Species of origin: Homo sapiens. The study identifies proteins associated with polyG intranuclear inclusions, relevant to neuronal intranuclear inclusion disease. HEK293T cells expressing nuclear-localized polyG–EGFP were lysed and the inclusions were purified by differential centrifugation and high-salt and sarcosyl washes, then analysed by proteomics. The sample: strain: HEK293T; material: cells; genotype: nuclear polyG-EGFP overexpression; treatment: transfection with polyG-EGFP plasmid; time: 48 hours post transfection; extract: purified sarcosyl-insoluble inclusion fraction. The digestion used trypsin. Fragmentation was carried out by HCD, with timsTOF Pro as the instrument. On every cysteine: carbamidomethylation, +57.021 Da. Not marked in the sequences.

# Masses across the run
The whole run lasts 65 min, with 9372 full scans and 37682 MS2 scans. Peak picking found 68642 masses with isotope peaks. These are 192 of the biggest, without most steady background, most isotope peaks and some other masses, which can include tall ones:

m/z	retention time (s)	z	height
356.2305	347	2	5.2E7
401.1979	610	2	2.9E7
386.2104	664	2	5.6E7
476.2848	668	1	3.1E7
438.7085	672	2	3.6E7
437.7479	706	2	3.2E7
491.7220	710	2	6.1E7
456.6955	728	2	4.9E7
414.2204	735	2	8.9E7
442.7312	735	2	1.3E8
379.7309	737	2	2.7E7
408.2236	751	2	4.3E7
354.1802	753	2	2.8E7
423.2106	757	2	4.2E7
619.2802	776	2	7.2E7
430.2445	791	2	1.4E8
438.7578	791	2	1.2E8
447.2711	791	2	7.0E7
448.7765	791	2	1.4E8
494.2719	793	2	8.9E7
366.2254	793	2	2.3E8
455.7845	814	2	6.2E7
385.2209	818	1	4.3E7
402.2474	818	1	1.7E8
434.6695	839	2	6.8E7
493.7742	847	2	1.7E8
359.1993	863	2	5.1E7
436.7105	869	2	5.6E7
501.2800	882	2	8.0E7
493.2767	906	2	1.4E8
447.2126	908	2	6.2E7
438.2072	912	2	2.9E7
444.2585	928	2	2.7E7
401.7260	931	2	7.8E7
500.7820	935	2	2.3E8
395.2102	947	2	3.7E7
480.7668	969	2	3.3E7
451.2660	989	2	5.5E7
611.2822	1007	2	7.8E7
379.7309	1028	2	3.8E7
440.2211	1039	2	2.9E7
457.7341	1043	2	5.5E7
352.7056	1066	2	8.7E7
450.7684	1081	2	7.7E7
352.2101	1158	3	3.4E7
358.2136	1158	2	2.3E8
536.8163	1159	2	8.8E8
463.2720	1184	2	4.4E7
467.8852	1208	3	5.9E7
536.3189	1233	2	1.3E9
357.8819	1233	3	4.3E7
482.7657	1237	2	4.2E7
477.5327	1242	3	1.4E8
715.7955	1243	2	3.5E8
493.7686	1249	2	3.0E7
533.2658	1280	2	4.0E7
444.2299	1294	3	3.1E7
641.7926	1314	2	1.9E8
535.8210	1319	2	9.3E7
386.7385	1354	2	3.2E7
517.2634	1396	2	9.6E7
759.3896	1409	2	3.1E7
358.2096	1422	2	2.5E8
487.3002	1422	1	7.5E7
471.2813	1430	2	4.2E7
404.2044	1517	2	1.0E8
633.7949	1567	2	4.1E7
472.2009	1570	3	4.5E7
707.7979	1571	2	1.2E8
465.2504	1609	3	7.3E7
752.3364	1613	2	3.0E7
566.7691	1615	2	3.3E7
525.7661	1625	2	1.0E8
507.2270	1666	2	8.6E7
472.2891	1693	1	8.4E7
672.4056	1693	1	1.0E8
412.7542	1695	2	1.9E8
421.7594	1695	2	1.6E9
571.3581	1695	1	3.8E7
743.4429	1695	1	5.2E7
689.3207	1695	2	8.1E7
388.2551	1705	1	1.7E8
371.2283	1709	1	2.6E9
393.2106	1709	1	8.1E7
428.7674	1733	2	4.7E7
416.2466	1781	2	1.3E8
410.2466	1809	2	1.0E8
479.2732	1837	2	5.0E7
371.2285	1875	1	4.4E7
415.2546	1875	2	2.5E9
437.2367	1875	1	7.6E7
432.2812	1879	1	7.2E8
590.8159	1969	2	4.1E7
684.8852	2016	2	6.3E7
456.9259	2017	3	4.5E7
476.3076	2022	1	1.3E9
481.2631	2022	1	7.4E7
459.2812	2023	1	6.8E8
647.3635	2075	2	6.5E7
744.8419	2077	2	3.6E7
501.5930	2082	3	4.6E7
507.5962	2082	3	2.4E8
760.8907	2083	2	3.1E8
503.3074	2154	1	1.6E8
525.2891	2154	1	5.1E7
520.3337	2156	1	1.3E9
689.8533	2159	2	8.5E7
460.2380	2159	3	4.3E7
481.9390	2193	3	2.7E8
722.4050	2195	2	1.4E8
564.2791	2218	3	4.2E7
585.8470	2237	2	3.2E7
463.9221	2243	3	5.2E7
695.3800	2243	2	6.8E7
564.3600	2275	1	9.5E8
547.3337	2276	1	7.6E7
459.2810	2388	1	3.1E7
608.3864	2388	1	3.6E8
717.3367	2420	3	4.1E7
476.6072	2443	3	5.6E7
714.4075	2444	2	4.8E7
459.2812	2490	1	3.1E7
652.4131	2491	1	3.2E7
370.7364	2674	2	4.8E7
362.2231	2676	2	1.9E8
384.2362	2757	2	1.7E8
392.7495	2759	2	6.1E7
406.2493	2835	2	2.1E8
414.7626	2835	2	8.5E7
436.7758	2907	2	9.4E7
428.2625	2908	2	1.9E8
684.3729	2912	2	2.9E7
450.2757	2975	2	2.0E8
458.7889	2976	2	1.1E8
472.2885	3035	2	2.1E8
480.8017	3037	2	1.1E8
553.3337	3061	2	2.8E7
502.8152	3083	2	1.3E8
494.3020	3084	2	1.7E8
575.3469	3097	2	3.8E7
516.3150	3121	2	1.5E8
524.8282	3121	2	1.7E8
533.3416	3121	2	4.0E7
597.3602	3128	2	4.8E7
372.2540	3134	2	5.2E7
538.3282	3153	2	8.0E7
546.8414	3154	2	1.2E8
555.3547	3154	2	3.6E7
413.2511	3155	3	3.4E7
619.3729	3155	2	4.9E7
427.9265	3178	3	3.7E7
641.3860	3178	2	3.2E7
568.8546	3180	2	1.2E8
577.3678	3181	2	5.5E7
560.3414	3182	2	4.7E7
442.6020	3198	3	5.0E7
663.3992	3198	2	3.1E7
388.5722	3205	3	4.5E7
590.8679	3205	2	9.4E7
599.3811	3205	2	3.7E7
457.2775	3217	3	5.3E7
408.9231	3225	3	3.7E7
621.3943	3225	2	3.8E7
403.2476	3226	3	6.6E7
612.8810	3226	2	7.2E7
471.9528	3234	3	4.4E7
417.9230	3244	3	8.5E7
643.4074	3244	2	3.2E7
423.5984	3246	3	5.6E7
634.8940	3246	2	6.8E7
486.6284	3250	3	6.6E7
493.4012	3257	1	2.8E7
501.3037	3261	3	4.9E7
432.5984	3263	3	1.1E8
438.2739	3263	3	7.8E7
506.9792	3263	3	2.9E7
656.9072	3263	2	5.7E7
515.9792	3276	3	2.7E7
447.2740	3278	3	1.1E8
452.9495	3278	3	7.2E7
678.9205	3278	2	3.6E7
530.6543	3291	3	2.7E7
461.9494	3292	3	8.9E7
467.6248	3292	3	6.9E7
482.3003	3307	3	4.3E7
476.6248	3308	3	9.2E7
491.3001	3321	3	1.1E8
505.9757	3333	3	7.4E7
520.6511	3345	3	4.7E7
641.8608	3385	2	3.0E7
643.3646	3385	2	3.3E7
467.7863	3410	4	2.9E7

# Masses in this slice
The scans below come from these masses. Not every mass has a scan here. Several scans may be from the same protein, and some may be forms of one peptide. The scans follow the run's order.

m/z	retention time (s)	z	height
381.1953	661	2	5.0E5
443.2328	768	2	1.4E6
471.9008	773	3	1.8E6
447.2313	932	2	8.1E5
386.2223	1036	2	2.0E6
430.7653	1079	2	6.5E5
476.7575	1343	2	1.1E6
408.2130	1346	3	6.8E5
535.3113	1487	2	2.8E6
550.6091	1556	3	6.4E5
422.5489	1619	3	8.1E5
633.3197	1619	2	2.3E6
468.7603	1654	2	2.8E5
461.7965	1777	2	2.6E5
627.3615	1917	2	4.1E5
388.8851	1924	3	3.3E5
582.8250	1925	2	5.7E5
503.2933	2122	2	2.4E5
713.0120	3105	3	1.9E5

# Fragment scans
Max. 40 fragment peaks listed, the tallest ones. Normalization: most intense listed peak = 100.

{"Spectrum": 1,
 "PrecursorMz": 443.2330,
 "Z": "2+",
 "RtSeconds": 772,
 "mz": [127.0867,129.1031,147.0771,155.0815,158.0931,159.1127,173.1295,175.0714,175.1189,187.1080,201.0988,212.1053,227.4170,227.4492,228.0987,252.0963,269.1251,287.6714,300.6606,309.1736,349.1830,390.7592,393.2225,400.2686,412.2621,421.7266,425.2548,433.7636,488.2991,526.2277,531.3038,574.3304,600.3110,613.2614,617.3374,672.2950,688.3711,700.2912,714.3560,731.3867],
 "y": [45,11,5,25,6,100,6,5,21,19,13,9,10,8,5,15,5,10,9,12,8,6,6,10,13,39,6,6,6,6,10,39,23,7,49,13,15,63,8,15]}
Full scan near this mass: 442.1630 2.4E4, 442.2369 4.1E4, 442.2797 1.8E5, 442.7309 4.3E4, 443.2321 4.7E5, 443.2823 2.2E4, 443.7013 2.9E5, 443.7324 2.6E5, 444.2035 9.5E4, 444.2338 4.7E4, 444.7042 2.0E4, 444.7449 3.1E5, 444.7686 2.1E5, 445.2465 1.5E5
Suggested sequence: GPNPK[Carbamyl]SSR - good
Protein: Nucleolar transcription factor 1 (UBTF, P17480)
Peak labels:
617.34 y5
127.09 a2
155.08 b2
600.31 y5-NH3
175.12 y1
731.39 y6
252.10 b3-NH3
309.17 y5 2+
300.66 y5-NH3 2+
349.18 y3
714.36 y6-NH3
158.09 y1-NH3
269.13 b3

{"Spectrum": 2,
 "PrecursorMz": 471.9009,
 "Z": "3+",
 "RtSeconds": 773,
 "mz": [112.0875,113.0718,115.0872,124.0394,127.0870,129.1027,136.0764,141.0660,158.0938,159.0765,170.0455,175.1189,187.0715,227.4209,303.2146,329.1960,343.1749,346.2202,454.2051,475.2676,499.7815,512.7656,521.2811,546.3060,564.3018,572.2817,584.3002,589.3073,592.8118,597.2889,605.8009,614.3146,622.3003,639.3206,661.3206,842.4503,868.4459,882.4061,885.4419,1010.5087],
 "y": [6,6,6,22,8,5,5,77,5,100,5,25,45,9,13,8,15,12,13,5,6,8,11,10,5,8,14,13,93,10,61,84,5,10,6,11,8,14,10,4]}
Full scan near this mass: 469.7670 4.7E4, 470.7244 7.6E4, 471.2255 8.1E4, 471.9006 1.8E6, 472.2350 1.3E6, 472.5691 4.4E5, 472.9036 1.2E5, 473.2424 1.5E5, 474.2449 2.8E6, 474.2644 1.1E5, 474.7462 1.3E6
Suggested sequence: GEGERPAQNEK[Carbamyl]R - good
Protein: Heterogeneous nuclear ribonucleoprotein M (HNRNPM, P52272)
Peak labels:
159.08 a2
614.31 y10 2+
605.80 y10-NH3 2+
187.07 b2
175.12 y1
343.17 internal GER
589.31 y4
346.22 y2
521.28 y8 2+
512.77 y8-NH3 2+
572.28 y4-NH3
329.20 y2-NH3
112.09 Imm-R-NH3
475.27 y3
158.09 y1-NH3

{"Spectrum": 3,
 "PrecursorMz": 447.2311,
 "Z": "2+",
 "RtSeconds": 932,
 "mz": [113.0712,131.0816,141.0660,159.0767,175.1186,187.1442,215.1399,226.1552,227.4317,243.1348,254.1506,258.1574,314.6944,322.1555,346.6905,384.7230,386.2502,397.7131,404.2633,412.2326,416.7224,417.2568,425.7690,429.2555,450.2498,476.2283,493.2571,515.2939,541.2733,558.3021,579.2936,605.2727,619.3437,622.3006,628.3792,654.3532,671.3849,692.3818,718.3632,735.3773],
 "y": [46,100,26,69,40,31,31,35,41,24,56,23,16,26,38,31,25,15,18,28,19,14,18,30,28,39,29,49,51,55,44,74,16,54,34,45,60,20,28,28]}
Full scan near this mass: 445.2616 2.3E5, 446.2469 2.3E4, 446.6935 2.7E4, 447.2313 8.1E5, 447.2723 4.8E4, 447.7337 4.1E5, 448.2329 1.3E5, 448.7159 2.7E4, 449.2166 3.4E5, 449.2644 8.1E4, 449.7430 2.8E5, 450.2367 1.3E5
Suggested sequence: GTLEK[Carbamyl]M[Oxidation]R - good
Protein: Large ribosomal subunit protein uL16m (MRPL16, Q9NX20)
Peak labels:
131.08 a2
605.27 y4-NH3
159.08 b2
671.38 y5-CH4SO
254.15 b3-H2O
558.30 y4-CH4SO
622.30 y4
175.12 y1
476.23 y3-NH3
429.26 y3-CH4SO
493.26 y3
718.36 y5-NH3
735.38 y5
322.16 y2
141.07 b2-H2O
258.16 y2-CH4SO

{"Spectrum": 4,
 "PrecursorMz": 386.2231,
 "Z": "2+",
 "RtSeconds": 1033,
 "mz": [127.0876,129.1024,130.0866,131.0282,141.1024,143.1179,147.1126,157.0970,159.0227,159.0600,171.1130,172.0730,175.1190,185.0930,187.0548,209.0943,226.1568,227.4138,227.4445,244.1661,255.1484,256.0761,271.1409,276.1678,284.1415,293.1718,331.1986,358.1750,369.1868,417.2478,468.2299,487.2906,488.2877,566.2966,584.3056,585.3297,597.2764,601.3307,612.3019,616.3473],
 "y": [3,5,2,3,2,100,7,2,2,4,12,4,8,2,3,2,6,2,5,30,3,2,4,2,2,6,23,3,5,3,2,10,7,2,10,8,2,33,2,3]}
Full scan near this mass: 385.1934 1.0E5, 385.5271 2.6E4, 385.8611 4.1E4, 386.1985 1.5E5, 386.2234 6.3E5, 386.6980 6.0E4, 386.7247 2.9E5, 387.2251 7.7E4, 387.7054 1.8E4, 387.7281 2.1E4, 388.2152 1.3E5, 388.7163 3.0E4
Suggested sequence: GINGVSPK - firm
Protein: Large ribosomal subunit protein uL30 (RPL7, P18124)
Peak labels:
143.12 a2
601.33 y6
244.17 y2
331.20 y3
171.11 b2
487.29 y5
584.31 y6-NH3
147.11 y1
226.16 y2-H2O
129.10 y1-H2O
271.14 internal NGV
172.07 internal NG
358.18 internal NGVS
130.09 y1-NH3
157.10 internal GV
185.09 internal SP

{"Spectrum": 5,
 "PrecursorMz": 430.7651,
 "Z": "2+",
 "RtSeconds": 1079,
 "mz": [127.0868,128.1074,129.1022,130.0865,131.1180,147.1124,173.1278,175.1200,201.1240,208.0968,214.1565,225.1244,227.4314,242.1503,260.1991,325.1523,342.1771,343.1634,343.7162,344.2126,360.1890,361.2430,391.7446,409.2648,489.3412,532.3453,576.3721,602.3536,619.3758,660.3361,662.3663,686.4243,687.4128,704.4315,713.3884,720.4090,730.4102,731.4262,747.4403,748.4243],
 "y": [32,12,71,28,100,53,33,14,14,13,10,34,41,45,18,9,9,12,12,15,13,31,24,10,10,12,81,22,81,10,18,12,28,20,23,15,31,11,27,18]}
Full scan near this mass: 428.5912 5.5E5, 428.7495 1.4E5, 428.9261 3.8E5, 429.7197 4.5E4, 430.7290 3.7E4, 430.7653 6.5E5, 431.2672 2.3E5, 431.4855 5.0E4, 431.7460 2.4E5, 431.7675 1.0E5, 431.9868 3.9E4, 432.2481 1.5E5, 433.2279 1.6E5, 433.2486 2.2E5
Suggested sequence: LQSK[Carbamyl]TIK - good
Protein: ELAV-like protein 1 (ELAVL1, Q15717)
Peak labels:
619.38 y5
129.10 y1-H2O
147.11 y1
242.15 b2
225.12 b2-NH3
361.24 y3
730.41 y6-NH3
130.09 y1-NH3
747.44 y6
602.35 y5-NH3
260.20 y2
344.21 y3-NH3
360.19 internal SK[Carbamyl]T
532.35 y4
214.16 a2
342.18 internal SK[Carbamyl]T-H2O

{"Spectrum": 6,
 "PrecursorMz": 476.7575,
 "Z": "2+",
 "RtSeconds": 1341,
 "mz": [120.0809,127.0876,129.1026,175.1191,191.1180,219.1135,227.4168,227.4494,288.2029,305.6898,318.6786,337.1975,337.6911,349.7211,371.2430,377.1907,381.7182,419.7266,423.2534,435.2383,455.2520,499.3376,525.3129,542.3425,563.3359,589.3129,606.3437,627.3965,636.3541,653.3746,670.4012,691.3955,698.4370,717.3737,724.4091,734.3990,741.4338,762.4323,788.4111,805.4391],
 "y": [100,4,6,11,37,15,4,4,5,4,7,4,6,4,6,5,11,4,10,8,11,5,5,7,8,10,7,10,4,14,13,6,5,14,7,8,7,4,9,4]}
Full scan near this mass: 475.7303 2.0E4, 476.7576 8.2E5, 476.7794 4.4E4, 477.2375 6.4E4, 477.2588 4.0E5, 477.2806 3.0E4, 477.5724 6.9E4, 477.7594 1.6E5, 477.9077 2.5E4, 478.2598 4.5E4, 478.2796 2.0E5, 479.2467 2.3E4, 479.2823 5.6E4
Suggested sequence: FAQK[Carbamyl]M[Oxidation]LR - good
Protein: Large ribosomal subunit protein uL30 (RPL7, P18124)
Peak labels:
120.08 Imm-F
191.12 a2
219.11 b2
717.37 y5-NH3
670.40 y5-CH4SO
175.12 y1
589.31 y4-NH3
788.41 y6-NH3
734.40 y5
435.24 y3
606.34 y4
741.43 y6-CH4SO
542.34 y4-CH4SO
371.24 y3-CH4SO
288.20 y2
805.44 y6

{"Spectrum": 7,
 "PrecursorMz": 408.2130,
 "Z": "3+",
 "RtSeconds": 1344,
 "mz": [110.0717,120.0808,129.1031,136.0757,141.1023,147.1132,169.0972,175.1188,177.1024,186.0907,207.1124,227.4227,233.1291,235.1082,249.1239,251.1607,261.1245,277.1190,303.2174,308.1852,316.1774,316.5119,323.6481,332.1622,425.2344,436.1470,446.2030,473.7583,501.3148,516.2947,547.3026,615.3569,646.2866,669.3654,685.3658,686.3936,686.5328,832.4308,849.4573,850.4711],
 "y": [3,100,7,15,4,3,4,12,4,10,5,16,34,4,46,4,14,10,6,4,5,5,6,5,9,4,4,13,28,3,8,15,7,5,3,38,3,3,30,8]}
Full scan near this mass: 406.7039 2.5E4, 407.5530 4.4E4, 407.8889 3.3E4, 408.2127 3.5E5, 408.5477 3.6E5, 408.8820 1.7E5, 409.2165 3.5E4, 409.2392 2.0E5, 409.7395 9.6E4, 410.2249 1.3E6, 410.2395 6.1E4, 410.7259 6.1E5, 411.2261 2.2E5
Suggested sequence: FEPYANPTKR - firm
Protein: Heterogeneous nuclear ribonucleoprotein M (HNRNPM, P52272)
Peak labels:
120.08 Imm-F
249.12 a2
686.39 y6
233.13 internal PY-CO
849.46 y7
501.31 y4
615.36 y5
136.08 Imm-Y
261.12 internal PY
473.76 y8 2+
175.12 y1
277.12 b2
425.23 y7 2+
303.22 y2
669.37 y6-NH3
332.16 internal PYA
316.51 y8 3+ iso1
316.18 y8 3+
207.11 internal YA-CO
308.19 y5 2+
251.16 y4 2+
235.11 internal YA
446.20 internal PYAN
832.43 y7-NH3

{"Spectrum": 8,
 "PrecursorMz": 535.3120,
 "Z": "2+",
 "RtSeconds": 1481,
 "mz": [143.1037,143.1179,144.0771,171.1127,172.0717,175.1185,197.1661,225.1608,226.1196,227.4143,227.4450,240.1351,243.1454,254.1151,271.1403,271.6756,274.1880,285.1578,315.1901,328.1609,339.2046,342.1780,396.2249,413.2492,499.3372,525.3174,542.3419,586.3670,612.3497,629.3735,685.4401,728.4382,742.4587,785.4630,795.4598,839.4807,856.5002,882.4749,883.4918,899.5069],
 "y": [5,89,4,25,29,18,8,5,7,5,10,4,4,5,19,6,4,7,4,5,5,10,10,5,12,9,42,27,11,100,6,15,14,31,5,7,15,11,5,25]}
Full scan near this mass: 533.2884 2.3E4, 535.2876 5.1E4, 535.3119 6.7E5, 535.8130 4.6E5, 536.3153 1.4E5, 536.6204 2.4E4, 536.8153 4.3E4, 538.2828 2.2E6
Against scan 4, this peptide measures about 298.18 Da heavier. Shared peaks include scan 4's b2. Shifted by that mass: scan 4's y2 to 542.34 (y4 here), y3 to 629.37 (y5 here), y5 to 785.46 (y7 here), y6 to 899.51 (y8 here).
Suggested sequence: GINGVSPK[Carbamyl]VR - good
Protein: Large ribosomal subunit protein uL30 (RPL7, P18124)
Peak labels:
629.37 y5
143.12 a2
542.34 y4
785.46 y7
172.07 internal NG
899.51 y8
171.11 b2
271.14 internal NGV
175.12 y1
728.44 y6
612.35 y5-NH3
882.47 y8-NH3
342.18 b4
525.32 y4-NH3
285.16 b3
144.08 internal NG-CO
315.19 y5 2+
274.19 y2

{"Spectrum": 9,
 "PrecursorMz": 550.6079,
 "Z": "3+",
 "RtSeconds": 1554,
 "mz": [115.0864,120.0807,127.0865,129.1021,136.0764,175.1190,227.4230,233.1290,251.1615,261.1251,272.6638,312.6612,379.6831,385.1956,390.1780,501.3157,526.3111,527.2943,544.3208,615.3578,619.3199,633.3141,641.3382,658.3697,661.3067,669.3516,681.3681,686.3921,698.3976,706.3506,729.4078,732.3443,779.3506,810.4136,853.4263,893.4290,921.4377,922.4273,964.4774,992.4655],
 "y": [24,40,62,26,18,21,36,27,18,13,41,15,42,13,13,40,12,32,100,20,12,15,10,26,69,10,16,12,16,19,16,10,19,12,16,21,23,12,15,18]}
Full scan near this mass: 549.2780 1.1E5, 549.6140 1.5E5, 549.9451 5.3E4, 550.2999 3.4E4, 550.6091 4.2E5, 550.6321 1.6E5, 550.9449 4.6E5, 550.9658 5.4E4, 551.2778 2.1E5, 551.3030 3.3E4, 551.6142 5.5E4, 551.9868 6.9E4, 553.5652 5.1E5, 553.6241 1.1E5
Suggested sequence: GGNRFEPYANPTK[Carbamyl]R - good
Protein: Heterogeneous nuclear ribonucleoprotein M (HNRNPM, P52272)
Peak labels:
544.32 y4
661.31 b6
379.68 b7 2+
272.66 y4 2+
120.08 Imm-F
527.29 y4-NH3
233.13 internal PY-CO
658.37 y5
175.12 y1
136.08 Imm-Y
992.47 b9
729.41 y6
633.31 y10 2+
261.13 internal PY
385.20 b4
526.31 y4-H2O
641.34 y5-NH3

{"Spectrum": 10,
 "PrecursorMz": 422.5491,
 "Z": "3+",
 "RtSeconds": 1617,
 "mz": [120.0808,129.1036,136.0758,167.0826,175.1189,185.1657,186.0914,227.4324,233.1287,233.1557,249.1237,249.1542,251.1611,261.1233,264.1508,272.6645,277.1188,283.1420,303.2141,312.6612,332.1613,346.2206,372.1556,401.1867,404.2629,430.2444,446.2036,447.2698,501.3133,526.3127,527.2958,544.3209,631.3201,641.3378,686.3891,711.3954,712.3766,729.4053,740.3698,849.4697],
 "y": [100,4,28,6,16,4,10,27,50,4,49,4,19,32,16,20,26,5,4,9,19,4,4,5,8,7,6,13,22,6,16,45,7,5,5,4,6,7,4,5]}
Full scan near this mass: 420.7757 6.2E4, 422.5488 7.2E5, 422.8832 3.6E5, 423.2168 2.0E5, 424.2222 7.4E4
Against scan 7, the neutral mass is about 43.01 Da heavier. Recurring here: that scan's b2 and y1. Shifted by that mass, divided by the ion's charge: that scan's y2 to 346.22, y4 to 544.32, y4 2+ to 272.66, y6 to 729.41.
Suggested sequence: FEPYANPTK[Carbamyl]R - good
Protein: Heterogeneous nuclear ribonucleoprotein M (HNRNPM, P52272)
Peak labels:
120.08 Imm-F
233.13 internal PY-CO
249.12 a2
544.32 y4
261.12 internal PY
136.08 Imm-Y
277.12 b2
272.66 y4 2+
332.16 internal PYA
175.12 y1
527.30 y4-NH3
264.15 y4-NH3 2+
447.27 y3
729.41 y6
430.24 y3-NH3
526.31 y4-H2O
446.20 internal PYAN
712.38 y6-NH3
283.14 internal ANP
641.34 y5-NH3
346.22 y2
711.40 y6-H2O

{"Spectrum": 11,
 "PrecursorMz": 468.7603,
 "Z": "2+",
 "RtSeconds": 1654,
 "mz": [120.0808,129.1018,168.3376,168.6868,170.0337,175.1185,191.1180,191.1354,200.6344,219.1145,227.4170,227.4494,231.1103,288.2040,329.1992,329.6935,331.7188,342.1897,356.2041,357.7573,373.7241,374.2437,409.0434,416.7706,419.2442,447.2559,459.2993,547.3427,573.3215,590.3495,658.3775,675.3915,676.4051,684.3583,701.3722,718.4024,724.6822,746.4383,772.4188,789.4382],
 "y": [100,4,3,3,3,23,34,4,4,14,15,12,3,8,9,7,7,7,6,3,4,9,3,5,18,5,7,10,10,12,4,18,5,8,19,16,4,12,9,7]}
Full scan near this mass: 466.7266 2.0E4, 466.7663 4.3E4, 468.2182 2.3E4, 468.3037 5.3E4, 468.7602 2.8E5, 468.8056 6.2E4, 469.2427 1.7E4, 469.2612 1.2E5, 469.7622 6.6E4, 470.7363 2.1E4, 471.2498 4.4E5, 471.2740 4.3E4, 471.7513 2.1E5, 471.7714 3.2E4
Relative to scan 6, this peptide measures about 15.99 Da lighter. Shared peaks include that scan's b2, y1 and y2. Moved by the same mass: that scan's y3 to 419.24, y4 to 590.35, y5 to 718.40, y6 to 789.44.
Suggested sequence: FAQK[Carbamyl]MLR - good
Protein: Large ribosomal subunit protein uL30 (RPL7, P18124)
Peak labels:
120.08 Imm-F
191.12 a2
175.12 y1
701.37 y5-NH3
419.24 y3
718.40 y5
219.11 b2
590.35 y4
573.32 y4-NH3
772.42 y6-NH3
288.20 y2
789.44 y6

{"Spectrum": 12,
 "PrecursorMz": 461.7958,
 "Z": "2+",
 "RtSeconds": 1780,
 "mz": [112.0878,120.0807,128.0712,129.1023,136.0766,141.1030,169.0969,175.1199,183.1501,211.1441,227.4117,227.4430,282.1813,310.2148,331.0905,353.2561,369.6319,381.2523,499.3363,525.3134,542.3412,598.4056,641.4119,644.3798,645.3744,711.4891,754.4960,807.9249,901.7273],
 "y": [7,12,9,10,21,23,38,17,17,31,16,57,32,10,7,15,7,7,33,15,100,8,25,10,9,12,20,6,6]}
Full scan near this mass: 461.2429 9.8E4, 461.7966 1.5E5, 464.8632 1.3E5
Suggested sequence: APLVPK[Carbamyl]VR - good
Protein: Large ribosomal subunit protein uL16m (MRPL16, Q9NX20)
Peak labels:
542.34 y4
169.10 b2
282.18 b3
211.14 internal PL
641.41 y5
141.10 a2
754.50 y6
183.15 internal PL-CO
175.12 y1
353.26 a4
525.31 y4-NH3
310.21 internal PLV
381.25 b4
112.09 Imm-R-NH3

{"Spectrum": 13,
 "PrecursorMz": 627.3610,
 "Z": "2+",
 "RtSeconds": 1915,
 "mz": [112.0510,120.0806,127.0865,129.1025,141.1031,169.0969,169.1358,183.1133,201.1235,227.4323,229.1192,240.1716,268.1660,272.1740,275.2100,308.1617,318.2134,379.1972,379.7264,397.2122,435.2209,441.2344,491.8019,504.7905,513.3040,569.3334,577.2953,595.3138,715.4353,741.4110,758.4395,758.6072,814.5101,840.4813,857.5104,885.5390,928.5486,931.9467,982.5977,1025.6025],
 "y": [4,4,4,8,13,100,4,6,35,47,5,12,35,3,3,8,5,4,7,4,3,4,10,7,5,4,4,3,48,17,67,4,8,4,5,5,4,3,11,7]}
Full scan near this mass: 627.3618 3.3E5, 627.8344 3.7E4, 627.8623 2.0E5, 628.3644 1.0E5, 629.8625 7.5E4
Suggested sequence: EVPAVPETLK[Carbamyl]K - good
Protein: Large ribosomal subunit protein uL30 (RPL7, P18124)
Peak labels:
758.44 y6
201.12 a2
268.17 internal VPA
741.41 y6-NH3
308.16 b3-H2O
129.10 y1-H2O
1025.60 y9
504.79 y9-NH3 2+
379.73 y6 2+
857.51 y7
513.30 y9 2+
229.12 b2
318.21 y2
441.23 internal PETL
840.48 y7-NH3
397.21 b4
928.55 y8
379.20 b4-H2O
595.31 internal PAVPET

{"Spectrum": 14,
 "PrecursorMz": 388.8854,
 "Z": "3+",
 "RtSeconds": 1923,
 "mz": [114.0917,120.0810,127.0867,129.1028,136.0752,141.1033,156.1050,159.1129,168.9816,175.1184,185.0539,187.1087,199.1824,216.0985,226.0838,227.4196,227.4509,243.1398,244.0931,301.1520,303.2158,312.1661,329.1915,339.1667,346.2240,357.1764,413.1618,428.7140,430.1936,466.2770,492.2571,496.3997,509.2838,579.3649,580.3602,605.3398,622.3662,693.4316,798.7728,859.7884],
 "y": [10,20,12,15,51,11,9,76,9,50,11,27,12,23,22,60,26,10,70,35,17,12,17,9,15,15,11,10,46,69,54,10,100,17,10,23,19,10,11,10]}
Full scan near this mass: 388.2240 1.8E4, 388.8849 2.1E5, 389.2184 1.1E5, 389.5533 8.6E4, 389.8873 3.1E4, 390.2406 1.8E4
Suggested sequence: SVNELIYK[Carbamyl]R - good
Protein: Large ribosomal subunit protein uL30 (RPL7, P18124)
Peak labels:
509.28 y3
159.11 a2
244.09 internal NE
492.26 y3-NH3
136.08 Imm-Y
175.12 y1
430.19 b4
301.15 b3
187.11 b2
216.10 internal NE-CO
605.34 y4-NH3
226.08 internal NE-H2O
622.37 y4
329.19 y2-NH3
357.18 internal NEL
346.22 y2
413.16 b4-NH3
339.17 internal NEL-H2O

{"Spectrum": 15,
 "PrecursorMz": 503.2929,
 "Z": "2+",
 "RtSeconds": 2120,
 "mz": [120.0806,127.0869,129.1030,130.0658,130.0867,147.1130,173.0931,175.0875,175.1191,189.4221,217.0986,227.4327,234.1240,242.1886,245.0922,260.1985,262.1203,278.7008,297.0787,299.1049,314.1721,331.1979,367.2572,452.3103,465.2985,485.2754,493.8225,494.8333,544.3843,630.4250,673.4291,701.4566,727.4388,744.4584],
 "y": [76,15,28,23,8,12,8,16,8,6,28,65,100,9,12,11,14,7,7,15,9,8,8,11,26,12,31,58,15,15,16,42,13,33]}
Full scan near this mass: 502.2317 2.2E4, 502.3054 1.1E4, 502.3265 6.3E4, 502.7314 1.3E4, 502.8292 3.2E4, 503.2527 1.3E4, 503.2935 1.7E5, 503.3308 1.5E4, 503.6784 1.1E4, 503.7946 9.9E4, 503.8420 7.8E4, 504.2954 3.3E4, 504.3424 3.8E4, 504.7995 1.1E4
Suggested sequence: NFAELK[Carbamyl]IK - good
Protein: Large ribosomal subunit protein uL30 (RPL7, P18124)
Peak labels:
234.12 a2
120.08 Imm-F
744.46 y6
129.10 y1-H2O
673.43 y5
544.38 y4
262.12 b2
727.44 y6-NH3
147.11 y1
485.28 internal AELK[Carbamyl]
245.09 b2-NH3
260.20 y2
314.17 internal AEL
242.19 y2-H2O
130.09 y1-NH3

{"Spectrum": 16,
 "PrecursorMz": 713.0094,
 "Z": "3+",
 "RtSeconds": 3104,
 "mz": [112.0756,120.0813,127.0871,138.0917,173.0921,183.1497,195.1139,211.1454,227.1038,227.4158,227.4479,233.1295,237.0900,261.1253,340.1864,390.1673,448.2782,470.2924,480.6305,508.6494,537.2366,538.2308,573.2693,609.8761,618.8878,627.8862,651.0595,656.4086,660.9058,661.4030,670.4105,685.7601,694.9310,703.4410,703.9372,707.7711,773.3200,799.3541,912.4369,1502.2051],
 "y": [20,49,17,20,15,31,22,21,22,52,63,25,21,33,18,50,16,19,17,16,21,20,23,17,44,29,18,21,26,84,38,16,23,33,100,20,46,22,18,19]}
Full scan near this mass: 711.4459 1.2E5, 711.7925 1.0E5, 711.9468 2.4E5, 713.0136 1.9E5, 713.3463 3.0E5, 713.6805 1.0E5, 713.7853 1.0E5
Suggested sequence: TNGK[Carbamyl]EPELLEPIPYEFM[Oxidation]A - tentative
Protein: Large ribosomal subunit protein eL21 (RPL21, P46778), if the peptide is right
Peak labels:
120.08 Imm-F
773.32 y6
573.27 b5
799.35 b7
237.09 y2
912.44 b8
173.09 y2-CH4SO

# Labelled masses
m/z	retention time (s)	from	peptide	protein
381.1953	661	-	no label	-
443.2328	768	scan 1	GPNPK[Carbamyl]SSR	UBTF
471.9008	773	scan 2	GEGERPAQNEK[Carbamyl]R	HNRNPM
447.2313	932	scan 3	GTLEK[Carbamyl]M[Oxidation]R	MRPL16
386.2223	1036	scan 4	GINGVSPK	RPL7
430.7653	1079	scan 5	LQSK[Carbamyl]TIK	ELAVL1
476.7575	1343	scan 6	FAQK[Carbamyl]M[Oxidation]LR	RPL7
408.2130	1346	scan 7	FEPYANPTKR	HNRNPM
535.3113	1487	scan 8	GINGVSPK[Carbamyl]VR	RPL7
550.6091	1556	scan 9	GGNRFEPYANPTK[Carbamyl]R	HNRNPM
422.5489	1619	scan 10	FEPYANPTK[Carbamyl]R	HNRNPM
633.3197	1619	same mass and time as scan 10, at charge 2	FEPYANPTK[Carbamyl]R	HNRNPM
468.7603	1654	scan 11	FAQK[Carbamyl]MLR	RPL7
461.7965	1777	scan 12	APLVPK[Carbamyl]VR	MRPL16
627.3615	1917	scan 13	EVPAVPETLK[Carbamyl]K	RPL7
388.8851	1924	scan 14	SVNELIYK[Carbamyl]R	RPL7
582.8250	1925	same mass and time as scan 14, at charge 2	SVNELIYK[Carbamyl]R	RPL7
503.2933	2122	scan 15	NFAELK[Carbamyl]IK	RPL7
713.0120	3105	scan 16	TNGK[Carbamyl]EPELLEPIPYEFM[Oxidation]A (only a guess)	RPL21, if the peptide is right

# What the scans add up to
- Scans 2, 7, 9 and 10: 3 peptides of Heterogeneous nuclear ribonucleoprotein M (HNRNPM, P52272). These scans cover residues 38-49 and 57-70 of its 730 residues.
- Scans 3 and 12: 2 peptides of Large ribosomal subunit protein uL16m (MRPL16, Q9NX20). These scans cover residues 56-63 and 193-199 of its 251 residues.
- Scans 4, 6, 8, 11, 13, 14 and 15: 6 peptides of Large ribosomal subunit protein uL30 (RPL7, P18124). These scans cover residues 10-20, 24-31, 37-43, 97-106 and 149-157 of its 248 residues.